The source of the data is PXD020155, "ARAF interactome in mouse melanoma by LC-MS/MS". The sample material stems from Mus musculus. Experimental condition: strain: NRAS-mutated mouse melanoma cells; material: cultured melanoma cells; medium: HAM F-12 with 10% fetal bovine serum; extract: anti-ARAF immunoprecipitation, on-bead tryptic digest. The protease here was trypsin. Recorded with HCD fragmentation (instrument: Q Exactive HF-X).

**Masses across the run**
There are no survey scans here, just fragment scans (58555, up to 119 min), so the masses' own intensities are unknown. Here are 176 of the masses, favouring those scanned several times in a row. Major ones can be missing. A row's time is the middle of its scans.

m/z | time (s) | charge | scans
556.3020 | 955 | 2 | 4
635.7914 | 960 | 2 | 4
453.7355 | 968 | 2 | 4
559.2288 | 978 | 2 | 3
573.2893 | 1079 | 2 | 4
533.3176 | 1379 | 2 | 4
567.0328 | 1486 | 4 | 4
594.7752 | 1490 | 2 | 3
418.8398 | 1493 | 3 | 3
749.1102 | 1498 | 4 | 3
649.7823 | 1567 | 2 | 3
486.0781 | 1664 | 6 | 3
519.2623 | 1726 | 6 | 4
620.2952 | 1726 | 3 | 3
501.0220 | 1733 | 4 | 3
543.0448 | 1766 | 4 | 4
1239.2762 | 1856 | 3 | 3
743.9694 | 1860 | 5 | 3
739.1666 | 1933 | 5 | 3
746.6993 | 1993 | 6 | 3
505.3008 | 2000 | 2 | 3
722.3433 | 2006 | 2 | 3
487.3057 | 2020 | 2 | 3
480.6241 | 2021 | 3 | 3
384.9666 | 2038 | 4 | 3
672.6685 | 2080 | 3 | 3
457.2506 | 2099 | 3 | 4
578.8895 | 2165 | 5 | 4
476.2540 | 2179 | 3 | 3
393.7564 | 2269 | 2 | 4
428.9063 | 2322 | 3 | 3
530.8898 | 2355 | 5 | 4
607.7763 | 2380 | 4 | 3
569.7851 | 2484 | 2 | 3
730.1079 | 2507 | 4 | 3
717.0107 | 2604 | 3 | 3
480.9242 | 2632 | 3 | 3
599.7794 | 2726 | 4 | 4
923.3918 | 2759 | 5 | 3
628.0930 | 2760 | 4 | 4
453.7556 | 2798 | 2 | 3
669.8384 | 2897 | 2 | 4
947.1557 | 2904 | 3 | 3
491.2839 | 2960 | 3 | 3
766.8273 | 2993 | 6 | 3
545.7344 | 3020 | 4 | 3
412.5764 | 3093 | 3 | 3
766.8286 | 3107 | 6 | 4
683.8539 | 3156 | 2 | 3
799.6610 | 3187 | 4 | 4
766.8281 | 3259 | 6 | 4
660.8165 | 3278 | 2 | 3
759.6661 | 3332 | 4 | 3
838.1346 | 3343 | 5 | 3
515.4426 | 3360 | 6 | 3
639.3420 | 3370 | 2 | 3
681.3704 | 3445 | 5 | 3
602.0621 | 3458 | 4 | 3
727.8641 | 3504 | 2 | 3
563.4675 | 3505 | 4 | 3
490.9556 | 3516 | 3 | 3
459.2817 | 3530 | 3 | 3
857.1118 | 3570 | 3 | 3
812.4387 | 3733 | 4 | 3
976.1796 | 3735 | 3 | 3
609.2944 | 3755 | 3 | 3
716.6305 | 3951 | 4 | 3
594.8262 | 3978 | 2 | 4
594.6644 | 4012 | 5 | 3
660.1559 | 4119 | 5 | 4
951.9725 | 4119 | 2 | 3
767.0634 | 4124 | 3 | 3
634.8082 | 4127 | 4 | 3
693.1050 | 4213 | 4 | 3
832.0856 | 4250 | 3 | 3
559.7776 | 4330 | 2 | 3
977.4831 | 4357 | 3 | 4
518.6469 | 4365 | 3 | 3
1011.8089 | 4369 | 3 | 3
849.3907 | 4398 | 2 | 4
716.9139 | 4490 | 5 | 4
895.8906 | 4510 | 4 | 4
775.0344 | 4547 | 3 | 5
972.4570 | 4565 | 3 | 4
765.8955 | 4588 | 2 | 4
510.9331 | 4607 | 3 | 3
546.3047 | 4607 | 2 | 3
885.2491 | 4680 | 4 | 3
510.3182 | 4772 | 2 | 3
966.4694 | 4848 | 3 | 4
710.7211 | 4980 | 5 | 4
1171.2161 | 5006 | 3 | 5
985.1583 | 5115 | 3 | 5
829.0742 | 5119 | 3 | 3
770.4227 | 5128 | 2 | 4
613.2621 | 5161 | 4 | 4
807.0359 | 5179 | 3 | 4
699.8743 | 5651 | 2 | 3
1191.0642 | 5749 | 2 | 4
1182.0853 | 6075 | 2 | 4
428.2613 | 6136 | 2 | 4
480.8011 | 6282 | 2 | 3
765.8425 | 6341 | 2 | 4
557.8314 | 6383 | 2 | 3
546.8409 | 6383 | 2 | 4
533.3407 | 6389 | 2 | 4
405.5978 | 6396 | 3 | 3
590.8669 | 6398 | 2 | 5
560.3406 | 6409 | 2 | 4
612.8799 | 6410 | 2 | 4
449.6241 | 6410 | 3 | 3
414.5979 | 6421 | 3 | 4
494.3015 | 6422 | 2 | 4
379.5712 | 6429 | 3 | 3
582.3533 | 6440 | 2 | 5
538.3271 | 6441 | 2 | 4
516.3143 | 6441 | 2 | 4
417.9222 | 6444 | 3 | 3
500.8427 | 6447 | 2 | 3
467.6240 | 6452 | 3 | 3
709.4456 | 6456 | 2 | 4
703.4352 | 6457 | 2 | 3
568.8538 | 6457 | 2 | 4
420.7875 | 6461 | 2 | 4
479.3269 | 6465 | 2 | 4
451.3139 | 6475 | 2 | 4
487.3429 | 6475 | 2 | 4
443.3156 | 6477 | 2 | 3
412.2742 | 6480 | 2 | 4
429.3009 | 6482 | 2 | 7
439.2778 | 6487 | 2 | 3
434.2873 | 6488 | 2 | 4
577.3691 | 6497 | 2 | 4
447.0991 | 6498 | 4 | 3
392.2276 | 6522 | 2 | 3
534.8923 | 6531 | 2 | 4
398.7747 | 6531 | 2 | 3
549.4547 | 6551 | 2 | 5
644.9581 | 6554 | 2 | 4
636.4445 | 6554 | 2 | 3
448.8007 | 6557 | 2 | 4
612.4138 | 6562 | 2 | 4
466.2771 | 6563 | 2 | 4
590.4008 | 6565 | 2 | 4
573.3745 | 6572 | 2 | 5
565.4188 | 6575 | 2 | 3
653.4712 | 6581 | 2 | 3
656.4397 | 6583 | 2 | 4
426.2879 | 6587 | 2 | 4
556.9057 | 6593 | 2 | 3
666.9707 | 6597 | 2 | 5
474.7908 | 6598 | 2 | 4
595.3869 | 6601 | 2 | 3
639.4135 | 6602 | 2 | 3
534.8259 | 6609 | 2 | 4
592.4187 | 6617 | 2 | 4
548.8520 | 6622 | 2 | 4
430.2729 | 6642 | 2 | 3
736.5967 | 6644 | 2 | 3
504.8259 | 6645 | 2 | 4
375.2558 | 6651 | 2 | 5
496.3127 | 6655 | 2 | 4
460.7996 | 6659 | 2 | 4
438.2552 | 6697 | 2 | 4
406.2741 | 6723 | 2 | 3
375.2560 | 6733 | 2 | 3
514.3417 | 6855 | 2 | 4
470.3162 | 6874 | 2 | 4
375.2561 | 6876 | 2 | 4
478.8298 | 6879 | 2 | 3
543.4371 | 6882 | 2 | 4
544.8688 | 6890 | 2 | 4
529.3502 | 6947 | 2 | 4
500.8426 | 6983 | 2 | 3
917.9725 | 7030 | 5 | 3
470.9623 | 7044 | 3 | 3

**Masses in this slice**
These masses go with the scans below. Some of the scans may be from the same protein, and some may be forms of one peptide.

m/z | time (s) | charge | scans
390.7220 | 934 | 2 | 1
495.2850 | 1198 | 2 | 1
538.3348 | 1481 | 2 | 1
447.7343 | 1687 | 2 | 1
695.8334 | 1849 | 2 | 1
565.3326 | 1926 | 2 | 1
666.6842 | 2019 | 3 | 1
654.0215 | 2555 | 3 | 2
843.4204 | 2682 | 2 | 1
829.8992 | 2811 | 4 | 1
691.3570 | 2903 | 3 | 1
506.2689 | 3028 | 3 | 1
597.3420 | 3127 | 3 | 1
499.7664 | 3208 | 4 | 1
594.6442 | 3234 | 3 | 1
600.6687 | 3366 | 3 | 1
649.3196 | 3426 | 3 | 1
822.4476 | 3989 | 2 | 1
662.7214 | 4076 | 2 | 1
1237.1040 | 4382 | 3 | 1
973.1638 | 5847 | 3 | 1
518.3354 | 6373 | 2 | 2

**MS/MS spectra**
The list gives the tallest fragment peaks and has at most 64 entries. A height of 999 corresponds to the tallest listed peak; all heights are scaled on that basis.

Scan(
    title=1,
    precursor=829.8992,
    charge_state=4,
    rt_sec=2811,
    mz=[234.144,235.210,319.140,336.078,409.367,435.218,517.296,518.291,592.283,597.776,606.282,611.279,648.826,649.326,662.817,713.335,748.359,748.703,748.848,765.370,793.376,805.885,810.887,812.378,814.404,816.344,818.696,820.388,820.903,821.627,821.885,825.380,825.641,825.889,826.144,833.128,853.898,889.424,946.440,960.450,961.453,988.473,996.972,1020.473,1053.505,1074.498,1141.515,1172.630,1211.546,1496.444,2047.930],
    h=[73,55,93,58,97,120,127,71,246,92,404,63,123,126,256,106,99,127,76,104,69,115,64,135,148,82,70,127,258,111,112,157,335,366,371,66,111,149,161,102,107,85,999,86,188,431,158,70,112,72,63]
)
Ion assignments:
  234.14 y2
  435.22 y5
  1020.47 y12
  853.90 y17^2+
  889.42 y18^2+
  946.44 y19^2+
  996.97 y20^2+
  1053.51 y21^2+
  748.36 y22^3+
  960.45 b8
  1074.50 b9
  1211.55 b10
  606.28 b10^2+
  662.82 b11^2+
  713.34 b12^2+
  805.89 b14^2+
  961.45 b26^3+
  988.47 y20-17^2+
  597.78 b10-17^2+
  825.38 parent-18^4+
  825.64 parent-17^4+
  825.89 parent-17^4+ M+1
  826.14 parent-17^4+ M+2
Suggested sequence: SSGRVYYFNHITNASQWERPSGGSTVGGSSK (90%)

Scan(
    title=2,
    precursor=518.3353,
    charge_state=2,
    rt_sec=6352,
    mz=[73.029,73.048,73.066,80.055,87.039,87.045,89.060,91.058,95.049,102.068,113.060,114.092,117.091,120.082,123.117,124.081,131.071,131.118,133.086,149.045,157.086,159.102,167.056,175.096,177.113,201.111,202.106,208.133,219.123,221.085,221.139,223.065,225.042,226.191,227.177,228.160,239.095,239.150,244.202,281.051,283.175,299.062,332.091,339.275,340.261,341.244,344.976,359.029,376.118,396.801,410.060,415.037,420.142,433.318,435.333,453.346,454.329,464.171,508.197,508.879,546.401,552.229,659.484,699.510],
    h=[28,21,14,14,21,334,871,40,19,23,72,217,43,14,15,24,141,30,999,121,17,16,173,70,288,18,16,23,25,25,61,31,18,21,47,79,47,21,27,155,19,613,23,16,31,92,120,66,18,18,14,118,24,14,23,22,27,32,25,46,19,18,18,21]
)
Ion assignments: no assignments
Suggested sequence: no peptide assigned

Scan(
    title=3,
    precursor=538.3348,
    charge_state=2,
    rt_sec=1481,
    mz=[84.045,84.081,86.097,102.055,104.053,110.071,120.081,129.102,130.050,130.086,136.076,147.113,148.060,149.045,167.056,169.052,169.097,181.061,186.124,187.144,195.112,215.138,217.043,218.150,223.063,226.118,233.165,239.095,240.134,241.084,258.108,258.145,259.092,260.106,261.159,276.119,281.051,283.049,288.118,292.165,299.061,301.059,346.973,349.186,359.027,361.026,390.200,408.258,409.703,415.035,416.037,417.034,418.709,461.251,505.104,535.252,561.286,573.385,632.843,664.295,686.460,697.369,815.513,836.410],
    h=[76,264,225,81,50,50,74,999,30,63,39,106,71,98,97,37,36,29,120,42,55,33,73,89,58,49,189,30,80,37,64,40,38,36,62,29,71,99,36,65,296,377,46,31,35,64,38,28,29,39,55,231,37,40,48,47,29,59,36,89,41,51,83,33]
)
Ion assignments:
  147.11 y1
  573.39 y5
  686.46 y6
  815.51 y7
  408.26 y7^2+
  261.16 b2
  390.20 b3
  129.10 y1-18
  130.09 y1-17
  233.17 a2
  84.05 Imm-E-18
  84.08 Imm-K-17
  86.10 Imm-L/I
  102.06 Imm-E
  120.08 Imm-F
Suggested sequence: FIEIAARKK (90%)

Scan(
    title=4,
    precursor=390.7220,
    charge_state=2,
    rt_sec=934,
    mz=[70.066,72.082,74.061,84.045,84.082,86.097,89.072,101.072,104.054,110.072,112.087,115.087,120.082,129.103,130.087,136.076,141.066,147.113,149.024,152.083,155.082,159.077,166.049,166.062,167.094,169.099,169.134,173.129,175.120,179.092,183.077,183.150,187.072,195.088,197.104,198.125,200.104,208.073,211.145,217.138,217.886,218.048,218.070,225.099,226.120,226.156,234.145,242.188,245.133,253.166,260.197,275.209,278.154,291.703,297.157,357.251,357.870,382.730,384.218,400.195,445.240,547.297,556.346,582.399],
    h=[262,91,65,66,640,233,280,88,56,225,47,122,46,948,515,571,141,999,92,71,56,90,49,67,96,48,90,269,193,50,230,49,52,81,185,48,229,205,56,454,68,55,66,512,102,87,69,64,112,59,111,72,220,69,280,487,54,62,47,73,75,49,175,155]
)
Ion assignments: no assignments
Suggested sequence: none found

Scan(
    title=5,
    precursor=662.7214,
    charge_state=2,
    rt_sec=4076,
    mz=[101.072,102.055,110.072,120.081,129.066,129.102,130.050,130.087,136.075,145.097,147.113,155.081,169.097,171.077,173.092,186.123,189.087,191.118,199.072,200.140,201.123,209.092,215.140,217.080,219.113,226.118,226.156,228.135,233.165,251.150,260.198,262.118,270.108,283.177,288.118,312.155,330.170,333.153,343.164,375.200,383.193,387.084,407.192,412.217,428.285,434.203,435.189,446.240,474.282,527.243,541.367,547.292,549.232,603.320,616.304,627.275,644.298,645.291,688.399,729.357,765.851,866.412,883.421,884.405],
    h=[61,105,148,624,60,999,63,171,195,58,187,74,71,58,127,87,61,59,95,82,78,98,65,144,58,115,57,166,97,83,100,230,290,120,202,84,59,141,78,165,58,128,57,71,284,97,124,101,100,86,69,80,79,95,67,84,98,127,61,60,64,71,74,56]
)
Ion assignments: no assignments
Suggested sequence: none found

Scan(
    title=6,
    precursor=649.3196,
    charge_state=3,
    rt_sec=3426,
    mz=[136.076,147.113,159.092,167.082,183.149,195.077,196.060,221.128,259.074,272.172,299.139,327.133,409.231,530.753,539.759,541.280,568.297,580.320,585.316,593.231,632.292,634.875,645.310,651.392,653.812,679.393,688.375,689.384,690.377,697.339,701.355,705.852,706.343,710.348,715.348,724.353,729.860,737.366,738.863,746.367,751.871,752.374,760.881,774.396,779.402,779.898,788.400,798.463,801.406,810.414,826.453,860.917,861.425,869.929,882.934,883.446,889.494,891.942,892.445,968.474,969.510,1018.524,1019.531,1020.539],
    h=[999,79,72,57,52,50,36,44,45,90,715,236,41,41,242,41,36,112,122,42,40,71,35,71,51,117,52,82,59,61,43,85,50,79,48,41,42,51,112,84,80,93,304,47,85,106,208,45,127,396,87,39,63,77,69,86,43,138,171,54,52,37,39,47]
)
Ion assignments:
  147.11 y1
  969.51 y8
  653.81 y11^2+
  710.35 y12^2+
  760.88 y13^2+
  810.41 y14^2+
  891.94 y15^2+
  327.13 b2
  645.31 y11-17^2+
  701.36 y12-18^2+
  751.87 y13-18^2+
  752.37 y13-17^2+
  801.41 y14-18^2+
  882.93 y15-18^2+
  883.45 y15-17^2+
  299.14 a2
  136.08 Imm-Y
  892.45 y15^2+ M+1
Suggested sequence: YYVTIIDAPGHRDFIK with a calcium ion in place of two protons (+37.947 Da) (unlocalised) (40%)

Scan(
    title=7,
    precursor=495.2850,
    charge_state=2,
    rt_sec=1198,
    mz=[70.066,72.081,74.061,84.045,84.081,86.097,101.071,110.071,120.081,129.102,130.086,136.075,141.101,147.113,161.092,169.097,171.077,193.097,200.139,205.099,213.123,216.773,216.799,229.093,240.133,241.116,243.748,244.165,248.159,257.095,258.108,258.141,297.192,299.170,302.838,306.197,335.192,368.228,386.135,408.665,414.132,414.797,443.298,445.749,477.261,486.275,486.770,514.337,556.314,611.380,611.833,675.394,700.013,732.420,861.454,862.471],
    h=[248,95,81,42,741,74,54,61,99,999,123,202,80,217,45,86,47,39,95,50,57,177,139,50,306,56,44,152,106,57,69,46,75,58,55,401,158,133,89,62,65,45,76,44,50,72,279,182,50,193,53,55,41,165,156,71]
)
Ion assignments:
  147.11 y1
  248.16 y2
  335.19 y3
  675.39 y6
  732.42 y7
  861.45 y8
  258.14 b2
  556.31 b5
  129.10 y1-18
  130.09 y1-17
  240.13 b2-18
  241.12 b2-17
  486.28 parent-18^2+
  486.77 parent-17^2+
  299.17 internal GLQ
  72.08 Imm-V
  74.06 Imm-T
  84.05 Imm-E-18
  84.08 Imm-K-17
  86.10 Imm-L/I
  101.07 Imm-Q
Suggested sequence: KEGLQVSTK (99%)

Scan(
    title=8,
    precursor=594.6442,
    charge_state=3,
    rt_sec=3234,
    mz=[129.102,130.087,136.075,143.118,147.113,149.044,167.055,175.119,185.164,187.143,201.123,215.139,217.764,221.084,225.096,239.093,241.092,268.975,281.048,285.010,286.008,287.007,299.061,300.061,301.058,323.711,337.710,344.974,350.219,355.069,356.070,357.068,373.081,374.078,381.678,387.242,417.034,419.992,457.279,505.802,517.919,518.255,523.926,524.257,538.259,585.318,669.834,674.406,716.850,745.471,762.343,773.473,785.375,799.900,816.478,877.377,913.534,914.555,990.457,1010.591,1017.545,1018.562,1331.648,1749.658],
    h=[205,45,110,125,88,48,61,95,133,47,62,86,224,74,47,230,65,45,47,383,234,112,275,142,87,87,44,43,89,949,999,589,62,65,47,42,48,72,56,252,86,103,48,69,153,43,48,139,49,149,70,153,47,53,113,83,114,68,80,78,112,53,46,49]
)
Ion assignments:
  175.12 y1
  538.26 y4
  762.34 y6
  381.68 y6^2+
  877.38 y7
  990.46 y8
  1331.65 y11
  716.85 y12^2+
  785.38 y13^2+
  523.93 y13^3+
  350.22 b3
  185.16 a2
  524.26 y13^3+ M+1
Suggested sequence: VLHTLEVLDSHSFER (90%)
Probably mixed in: GLLRPHVPPAAITTLAR (3+), giving b6 674.41, b7 773.47, y9 913.53, y10 1010.59

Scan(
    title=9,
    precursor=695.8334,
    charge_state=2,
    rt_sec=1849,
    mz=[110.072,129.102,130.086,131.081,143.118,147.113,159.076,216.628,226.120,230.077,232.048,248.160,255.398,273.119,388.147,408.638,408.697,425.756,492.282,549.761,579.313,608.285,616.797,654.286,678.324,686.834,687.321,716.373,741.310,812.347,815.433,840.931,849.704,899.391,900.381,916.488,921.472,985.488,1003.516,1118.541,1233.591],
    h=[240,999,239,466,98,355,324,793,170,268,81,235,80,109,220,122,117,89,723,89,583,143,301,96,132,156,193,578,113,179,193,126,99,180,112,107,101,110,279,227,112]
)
Ion assignments:
  147.11 y1
  248.16 y2
  492.28 y4
  579.31 y5
  716.37 y6
  815.43 y7
  916.49 y8
  1003.52 y9
  1118.54 y10
  616.80 y11^2+
  159.08 b2
  273.12 b3
  388.15 b4
  812.35 b8
  899.39 b9
  129.10 y1-18
  130.09 y1-17
  608.29 y11-17^2+
  131.08 a2
  686.83 parent-18^2+
  687.32 parent-17^2+
  230.08 internal ND
  110.07 Imm-H
Suggested sequence: SANDSTVHSPFTK (99%)

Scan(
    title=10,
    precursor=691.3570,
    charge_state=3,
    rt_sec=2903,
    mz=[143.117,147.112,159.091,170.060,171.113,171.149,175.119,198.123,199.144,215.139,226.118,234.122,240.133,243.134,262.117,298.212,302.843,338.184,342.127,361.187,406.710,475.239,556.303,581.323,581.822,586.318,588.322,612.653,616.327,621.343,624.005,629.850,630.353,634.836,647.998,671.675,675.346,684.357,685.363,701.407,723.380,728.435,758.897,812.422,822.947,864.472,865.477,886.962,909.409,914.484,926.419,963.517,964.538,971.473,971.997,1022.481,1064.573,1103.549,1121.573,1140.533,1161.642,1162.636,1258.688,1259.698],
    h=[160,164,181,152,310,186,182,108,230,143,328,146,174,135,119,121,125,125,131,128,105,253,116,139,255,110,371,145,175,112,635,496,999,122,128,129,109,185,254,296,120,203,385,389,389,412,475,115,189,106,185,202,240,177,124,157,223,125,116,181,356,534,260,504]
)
Ion assignments:
  147.11 y1
  616.33 y9^2+
  723.38 y11^2+
  758.90 y12^2+
  822.95 y13^2+
  886.96 y14^2+
  624.01 y15^3+
  685.36 parent-18^3+
  159.09 Imm-W
Suggested sequence: SDPQKAVDQPRQLFWEK (90%)
Probably mixed in: VAEKQQQPPTVYLLHYR (3+), giving b2 171.11, y1 175.12, y2 338.18, y3 475.24, b5 556.30, y4 588.32, y5 701.41, b7 812.42, y6 864.47, y9 1161.64, y10 1258.69

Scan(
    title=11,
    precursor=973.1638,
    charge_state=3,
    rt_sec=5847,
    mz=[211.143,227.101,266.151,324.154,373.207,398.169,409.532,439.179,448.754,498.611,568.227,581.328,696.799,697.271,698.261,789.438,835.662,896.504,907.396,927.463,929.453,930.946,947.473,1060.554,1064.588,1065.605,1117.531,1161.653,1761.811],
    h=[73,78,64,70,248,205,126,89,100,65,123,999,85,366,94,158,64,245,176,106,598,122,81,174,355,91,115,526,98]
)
Ion assignments:
  373.21 y3
  896.50 y8
  448.75 y8^2+
  1064.59 y10
  1161.65 y11
  581.33 y11^2+
  929.45 y17^2+
  398.17 b3
  947.47 b8
  1060.55 b9
  211.14 internal PL
  227.10 internal EP
  324.15 internal PPE
  439.18 internal PPED
Suggested sequence: AYYLEPLPLPPEDEEPPAPALLEPEK (90%)

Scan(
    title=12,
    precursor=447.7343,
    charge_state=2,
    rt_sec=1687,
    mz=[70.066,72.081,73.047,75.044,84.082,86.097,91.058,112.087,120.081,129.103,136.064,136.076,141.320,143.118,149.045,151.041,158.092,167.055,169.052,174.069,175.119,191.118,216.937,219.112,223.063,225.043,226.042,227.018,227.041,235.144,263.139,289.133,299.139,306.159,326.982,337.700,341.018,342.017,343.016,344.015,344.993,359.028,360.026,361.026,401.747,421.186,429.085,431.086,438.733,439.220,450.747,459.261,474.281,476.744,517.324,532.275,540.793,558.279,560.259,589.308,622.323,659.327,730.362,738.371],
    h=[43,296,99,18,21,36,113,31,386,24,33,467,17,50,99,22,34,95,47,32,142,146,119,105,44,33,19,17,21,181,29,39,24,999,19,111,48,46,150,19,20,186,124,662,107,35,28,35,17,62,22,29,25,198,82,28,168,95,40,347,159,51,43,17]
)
Ion assignments:
  175.12 y1
  306.16 y2
  421.19 y3
  219.11 b2
  474.28 b4
  589.31 b5
  158.09 y1-17
  289.13 y2-17
  560.26 y4-17
  659.33 y5-17
  730.36 y6-17
  191.12 a2
  438.73 parent-18^2+
  439.22 parent-17^2+
  72.08 Imm-V
  112.09 Imm-R-17
  120.08 Imm-F
Suggested sequence: FAVRDMR (40%)

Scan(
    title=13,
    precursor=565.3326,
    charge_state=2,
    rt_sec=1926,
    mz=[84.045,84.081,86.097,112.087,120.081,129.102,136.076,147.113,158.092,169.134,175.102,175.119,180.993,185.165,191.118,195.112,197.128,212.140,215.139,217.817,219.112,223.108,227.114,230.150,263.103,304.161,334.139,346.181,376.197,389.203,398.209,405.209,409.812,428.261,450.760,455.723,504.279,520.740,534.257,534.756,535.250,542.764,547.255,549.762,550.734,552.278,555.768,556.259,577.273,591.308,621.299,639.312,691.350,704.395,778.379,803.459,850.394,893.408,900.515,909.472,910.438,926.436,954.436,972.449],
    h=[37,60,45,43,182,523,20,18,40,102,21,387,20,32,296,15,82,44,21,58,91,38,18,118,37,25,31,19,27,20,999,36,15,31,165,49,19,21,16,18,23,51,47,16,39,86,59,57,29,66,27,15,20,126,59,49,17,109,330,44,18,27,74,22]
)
Ion assignments:
  175.12 y1
  304.16 y2
  504.28 y4
  591.31 y5
  704.40 y6
  803.46 y7
  900.52 y8
  450.76 y8^2+
  230.15 b2
  158.09 y1-17
  212.14 b2-18
  84.05 Imm-E-18
  84.08 Imm-K-17
  86.10 Imm-L/I
  112.09 Imm-R-17
Suggested sequence: TKPVLSSLER (99%)

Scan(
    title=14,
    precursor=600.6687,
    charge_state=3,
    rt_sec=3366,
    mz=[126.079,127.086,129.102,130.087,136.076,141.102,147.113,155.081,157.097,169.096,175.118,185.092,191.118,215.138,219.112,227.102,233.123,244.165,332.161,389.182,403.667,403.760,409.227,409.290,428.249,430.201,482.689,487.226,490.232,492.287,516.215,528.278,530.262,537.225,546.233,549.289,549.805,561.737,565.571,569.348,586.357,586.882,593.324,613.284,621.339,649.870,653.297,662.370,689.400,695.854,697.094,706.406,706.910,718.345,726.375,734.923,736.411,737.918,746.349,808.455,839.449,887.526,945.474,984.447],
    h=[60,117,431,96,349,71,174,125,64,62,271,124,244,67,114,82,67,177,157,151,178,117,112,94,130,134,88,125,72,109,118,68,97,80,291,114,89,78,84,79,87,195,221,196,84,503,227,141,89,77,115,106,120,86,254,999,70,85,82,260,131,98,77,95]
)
Ion assignments:
  175.12 y1
  403.76 y6^2+
  549.81 y8^2+
  593.32 y9^2+
  649.87 y10^2+
  706.41 y11^2+
  734.92 y12^2+
  808.46 y13^2+
  185.09 b2
  332.16 b3
  389.18 b4
  157.10 a2
  136.08 Imm-Y
  706.91 y11^2+ M+1
Suggested sequence: (+42.01)-AAFGILSYEHRPLKR (99%)

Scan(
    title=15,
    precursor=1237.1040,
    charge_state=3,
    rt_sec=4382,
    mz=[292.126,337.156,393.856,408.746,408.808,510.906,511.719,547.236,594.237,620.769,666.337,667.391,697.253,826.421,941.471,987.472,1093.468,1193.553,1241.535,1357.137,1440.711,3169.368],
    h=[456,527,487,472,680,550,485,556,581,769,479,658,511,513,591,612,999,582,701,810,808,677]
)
Ion assignments: no assignments
Suggested sequence: not identified

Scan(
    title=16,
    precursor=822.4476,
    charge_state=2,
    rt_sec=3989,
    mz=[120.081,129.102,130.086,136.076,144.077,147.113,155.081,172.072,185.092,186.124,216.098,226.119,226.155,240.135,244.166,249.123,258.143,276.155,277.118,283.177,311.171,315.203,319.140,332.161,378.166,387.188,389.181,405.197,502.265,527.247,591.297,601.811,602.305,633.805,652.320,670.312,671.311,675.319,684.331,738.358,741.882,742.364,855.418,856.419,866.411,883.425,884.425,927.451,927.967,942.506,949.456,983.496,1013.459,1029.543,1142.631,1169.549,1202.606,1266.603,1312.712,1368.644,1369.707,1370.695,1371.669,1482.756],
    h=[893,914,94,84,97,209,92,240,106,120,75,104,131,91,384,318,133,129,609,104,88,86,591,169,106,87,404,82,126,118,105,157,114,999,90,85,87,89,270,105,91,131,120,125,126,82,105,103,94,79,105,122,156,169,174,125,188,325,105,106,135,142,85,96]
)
Relative to scan 14, the neutral mass is about 156.10 Da lighter. The peaks in common include scan 14's b2, b3 and b4.
Ion assignments:
  147.11 y1
  942.51 y7
  1029.54 y8
  1142.63 y9
  185.09 b2
  332.16 b3
  389.18 b4
  502.27 b5
  129.10 y1-18
  130.09 y1-17
  684.33 b12-17^2+
  120.08 Imm-F
  136.08 Imm-Y
Suggested sequence: (+42.01)-AAFGILSYEHRPLK (95%); alternatively (+42.01)-AAFGILSYEHRLPK (5%)
Probably mixed in: FETPGVM(+15.99)QFSVEEK (2+), giving y2 276.16, b2 277.12, b3 378.17, y3 405.20, y5 591.30, y8 1013.46, y10 1169.55, y11 1266.60

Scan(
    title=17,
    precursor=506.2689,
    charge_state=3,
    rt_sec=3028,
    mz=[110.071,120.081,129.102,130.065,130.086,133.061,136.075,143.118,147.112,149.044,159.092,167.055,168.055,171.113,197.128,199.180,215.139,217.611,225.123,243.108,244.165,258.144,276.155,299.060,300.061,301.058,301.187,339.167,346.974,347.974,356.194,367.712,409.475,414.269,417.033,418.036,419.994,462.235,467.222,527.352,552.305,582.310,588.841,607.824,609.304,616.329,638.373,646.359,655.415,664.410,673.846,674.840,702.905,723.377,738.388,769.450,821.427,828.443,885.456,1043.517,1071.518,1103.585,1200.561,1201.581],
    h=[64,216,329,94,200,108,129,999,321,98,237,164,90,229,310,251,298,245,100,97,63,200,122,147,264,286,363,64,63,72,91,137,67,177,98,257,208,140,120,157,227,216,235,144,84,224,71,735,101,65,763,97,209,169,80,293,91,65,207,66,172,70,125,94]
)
Against scan 10, this peptide measures about 555.26 Da lighter. The peaks in common include that scan's y1, y9^2+ and y11^2+.
Ion assignments:
  147.11 y1
  276.16 y2
  462.24 y3
  609.30 y4
  1103.59 y8
  552.31 y8^2+
  616.33 y9^2+
  673.85 y10^2+
  723.38 y11^2+
  171.11 b2
  129.10 y1-18
  130.09 y1-17
  607.82 y9-17^2+
  143.12 a2
  258.14 a3
  120.08 Imm-F
  159.09 Imm-W
Suggested sequence: AVDQPRQLFWEK (99%)
Probably mixed in: ELNQLLGPK (2+), giving y2 244.17, y3 301.19, y4 414.27, y5 527.35, y6 655.42, y7 769.45

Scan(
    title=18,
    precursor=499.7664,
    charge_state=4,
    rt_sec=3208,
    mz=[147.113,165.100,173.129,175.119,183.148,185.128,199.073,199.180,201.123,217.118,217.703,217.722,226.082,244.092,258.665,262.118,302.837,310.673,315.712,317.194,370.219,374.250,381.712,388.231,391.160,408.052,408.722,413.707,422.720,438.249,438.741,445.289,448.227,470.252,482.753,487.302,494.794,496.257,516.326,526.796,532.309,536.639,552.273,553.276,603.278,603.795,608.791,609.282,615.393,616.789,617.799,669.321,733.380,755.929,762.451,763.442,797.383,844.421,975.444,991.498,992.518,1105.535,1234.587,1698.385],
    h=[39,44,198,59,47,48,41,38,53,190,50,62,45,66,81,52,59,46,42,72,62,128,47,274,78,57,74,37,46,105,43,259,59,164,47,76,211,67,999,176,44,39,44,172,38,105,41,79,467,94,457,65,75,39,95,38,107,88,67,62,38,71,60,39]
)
Ion assignments: no assignments
Suggested sequence: unassigned

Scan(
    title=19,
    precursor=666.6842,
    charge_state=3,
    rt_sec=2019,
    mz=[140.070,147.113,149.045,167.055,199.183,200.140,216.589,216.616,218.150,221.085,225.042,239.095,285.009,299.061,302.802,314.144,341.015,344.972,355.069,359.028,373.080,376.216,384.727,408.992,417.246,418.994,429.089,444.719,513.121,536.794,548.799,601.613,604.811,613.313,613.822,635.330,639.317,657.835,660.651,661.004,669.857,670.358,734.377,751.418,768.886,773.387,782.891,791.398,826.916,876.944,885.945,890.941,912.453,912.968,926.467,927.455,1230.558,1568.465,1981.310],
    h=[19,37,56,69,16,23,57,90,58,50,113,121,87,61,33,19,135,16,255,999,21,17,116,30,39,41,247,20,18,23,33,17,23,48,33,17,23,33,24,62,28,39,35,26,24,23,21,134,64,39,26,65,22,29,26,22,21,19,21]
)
Ion assignments:
  147.11 y1
  218.15 y2
  417.25 y4
  384.73 b6^2+
  548.80 b9^2+
  613.31 b10^2+
  669.86 b11^2+
  791.40 b13^2+
  826.92 b14^2+
  890.94 b15^2+
  926.47 b16^2+
  200.14 y2-18
  912.45 y16-18^2+
  912.97 y16-17^2+
  751.42 b6-17
  376.22 b6-17^2+
  604.81 b10-17^2+
  782.89 b13-17^2+
  661.00 parent-17^3+
  670.36 b11^2+ M+1
Suggested sequence: RRLVQDEAQELQDAQAK (99%)

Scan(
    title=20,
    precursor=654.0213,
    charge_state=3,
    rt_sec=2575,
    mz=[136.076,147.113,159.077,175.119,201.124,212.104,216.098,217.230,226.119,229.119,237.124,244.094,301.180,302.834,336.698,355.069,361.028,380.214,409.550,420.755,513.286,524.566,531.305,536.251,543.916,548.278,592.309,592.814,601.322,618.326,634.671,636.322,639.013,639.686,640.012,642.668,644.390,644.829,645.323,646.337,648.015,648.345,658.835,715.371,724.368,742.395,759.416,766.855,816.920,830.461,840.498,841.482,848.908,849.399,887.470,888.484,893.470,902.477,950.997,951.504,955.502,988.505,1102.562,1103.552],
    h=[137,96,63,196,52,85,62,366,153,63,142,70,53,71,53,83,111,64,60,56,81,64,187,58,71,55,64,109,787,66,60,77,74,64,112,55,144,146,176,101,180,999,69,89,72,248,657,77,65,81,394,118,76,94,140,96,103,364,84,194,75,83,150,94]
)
Ion assignments:
  175.12 y1
  301.18 y5^2+
  336.70 y6^2+
  658.84 y12^2+
  715.37 y13^2+
  902.48 y16^2+
  531.31 b4
  644.39 b5
  759.42 b6
  380.21 b6^2+
  887.47 b7
  988.51 b8
  1102.56 b9
  601.32 b10^2+
  644.83 b11^2+
  893.47 b16^2+
  955.50 y9-17
  513.29 b4-18
  742.40 b6-17
  592.31 b10-18^2+
  592.81 b10-17^2+
  636.32 b11-17^2+
  648.02 parent-18^3+
  648.35 parent-17^3+
  159.08 internal SA
  201.12 internal LD-28
  216.10 internal TN
  229.12 internal LD
  244.09 internal DQ
Suggested sequence: RNFILDQTNVSAAAQRR (99%)

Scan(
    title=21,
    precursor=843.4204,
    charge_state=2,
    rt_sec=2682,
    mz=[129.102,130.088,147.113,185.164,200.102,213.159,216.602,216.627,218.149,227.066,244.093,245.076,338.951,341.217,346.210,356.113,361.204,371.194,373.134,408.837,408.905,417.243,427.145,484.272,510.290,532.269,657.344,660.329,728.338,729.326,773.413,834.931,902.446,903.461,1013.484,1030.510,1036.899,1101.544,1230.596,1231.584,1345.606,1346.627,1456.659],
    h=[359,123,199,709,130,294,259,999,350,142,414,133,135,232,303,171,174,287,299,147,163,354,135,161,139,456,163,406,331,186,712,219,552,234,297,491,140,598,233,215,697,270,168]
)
Relative to scan 19, this peptide measures about 312.20 Da lighter. The peaks in common include scan 19's y1, y2 and y4.
Ion assignments:
  147.11 y1
  218.15 y2
  346.21 y3
  417.24 y4
  532.27 y5
  660.33 y6
  773.41 y7
  902.45 y8
  1030.51 y9
  1101.54 y10
  1230.60 y11
  1345.61 y12
  213.16 b2
  341.22 b3
  129.10 y1-18
  130.09 y1-17
  1013.48 y9-17
  1456.66 y13-17
  728.34 y13-18^2+
  185.16 a2
  200.10 internal AQ
  227.07 internal DE-18
  244.09 internal QD
  245.08 internal DE
  371.19 internal QEL
  373.13 internal QDE
Suggested sequence: LVQDEAQELQDAQAK (99%)

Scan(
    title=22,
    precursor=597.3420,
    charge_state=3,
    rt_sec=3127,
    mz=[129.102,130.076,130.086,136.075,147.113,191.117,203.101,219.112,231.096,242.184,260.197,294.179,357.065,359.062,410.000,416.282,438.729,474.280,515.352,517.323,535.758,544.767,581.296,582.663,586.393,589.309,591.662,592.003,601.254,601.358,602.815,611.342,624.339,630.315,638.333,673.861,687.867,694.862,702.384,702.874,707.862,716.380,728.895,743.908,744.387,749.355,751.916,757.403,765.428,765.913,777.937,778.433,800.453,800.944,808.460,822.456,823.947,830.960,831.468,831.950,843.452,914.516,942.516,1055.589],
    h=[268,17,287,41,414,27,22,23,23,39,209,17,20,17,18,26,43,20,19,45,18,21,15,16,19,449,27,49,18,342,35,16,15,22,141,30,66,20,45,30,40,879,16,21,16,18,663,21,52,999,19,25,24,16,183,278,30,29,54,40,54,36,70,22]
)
Ion assignments:
  147.11 y1
  260.20 y2
  416.28 y4
  515.35 y5
  586.39 y6
  601.36 y11^2+
  219.11 b2
  474.28 b4
  589.31 b5
  438.73 b7^2+
  602.82 b10^2+
  638.33 b11^2+
  687.87 b12^2+
  716.38 b13^2+
  765.91 b14^2+
  822.46 b15^2+
  129.10 y1-18
  130.09 y1-17
  242.18 y2-18
  777.94 y14-17^2+
  544.77 b9-17^2+
  707.86 b13-17^2+
  757.40 b14-17^2+
  191.12 a2
  591.66 parent-17^3+
  778.43 y14-17^2+ M+1
Suggested sequence: FAVRDMRQTVAVGVIK (99%)

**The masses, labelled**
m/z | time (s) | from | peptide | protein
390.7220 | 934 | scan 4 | unassigned | -
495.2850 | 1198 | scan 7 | KEGLQVSTK | Med12
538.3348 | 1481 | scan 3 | FIEIAARKK | Hnrnpu
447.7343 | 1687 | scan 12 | FAVRDMR (only a guess) | Eef1a1 (or a close relative), if the peptide is right
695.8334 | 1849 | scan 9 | SANDSTVHSPFTK | Ubap2l
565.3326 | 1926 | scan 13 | TKPVLSSLER | Med12
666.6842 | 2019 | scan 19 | RRLVQDEAQELQDAQAK | Mageb4
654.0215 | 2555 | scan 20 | RNFILDQTNVSAAAQRR | Hnrnpu
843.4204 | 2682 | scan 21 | LVQDEAQELQDAQAK | Mageb4
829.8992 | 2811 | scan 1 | SSGRVYYFNHITNASQWERPSGGSTVGGSSK | Pin1
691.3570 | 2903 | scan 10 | SDPQKAVDQPRQLFWEK | Mbd3
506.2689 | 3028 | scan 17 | AVDQPRQLFWEK | Mbd3
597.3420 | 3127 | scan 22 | FAVRDMRQTVAVGVIK | Eef1a1 (or a close relative)
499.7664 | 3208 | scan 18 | unassigned | -
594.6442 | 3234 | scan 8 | VLHTLEVLDSHSFER | Med12
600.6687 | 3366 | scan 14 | (+42.01)-AAFGILSYEHRPLKR | Med12
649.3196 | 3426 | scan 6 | YYVTIIDAPGHRDFIK, carrying a calcium ion in place of two protons (+37.947 Da) at an undetermined site (only a guess) | Eef1a1, if the peptide is right
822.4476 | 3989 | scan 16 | (+42.01)-AAFGILSYEHRPLK | Med12
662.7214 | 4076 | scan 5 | unassigned | -
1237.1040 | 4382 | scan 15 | unassigned | -
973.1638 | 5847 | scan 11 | AYYLEPLPLPPEDEEPPAPALLEPEK | Med12
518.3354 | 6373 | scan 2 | unassigned | -

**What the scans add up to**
- Scans 3 and 20: 2 peptides of Heterogeneous nuclear ribonucleoprotein U (Hnrnpu, Q8VEK3). These scans cover residues 542-567 of its 800 residues.
- Scans 7, 8, 11, 13, 14 and 16: 6 peptides of Mediator of RNA polymerase II transcription subunit 12 (Med12, A2AGH6). These scans cover residues 2-16, 457-471, 1414-1423, 1675-1683 and 1738-1763 of its 2190 residues.
- Scans 10 and 17: 2 peptides of Methyl-CpG-binding domain protein 3 (Mbd3, Q9Z2D8). These scans cover residues 125-141 of its 285 residues.
- Scans 19 and 21: 2 peptides of Melanoma-associated antigen B4 (Mageb4, A2A9R3). These scans cover residues 15-31 of its 556 residues.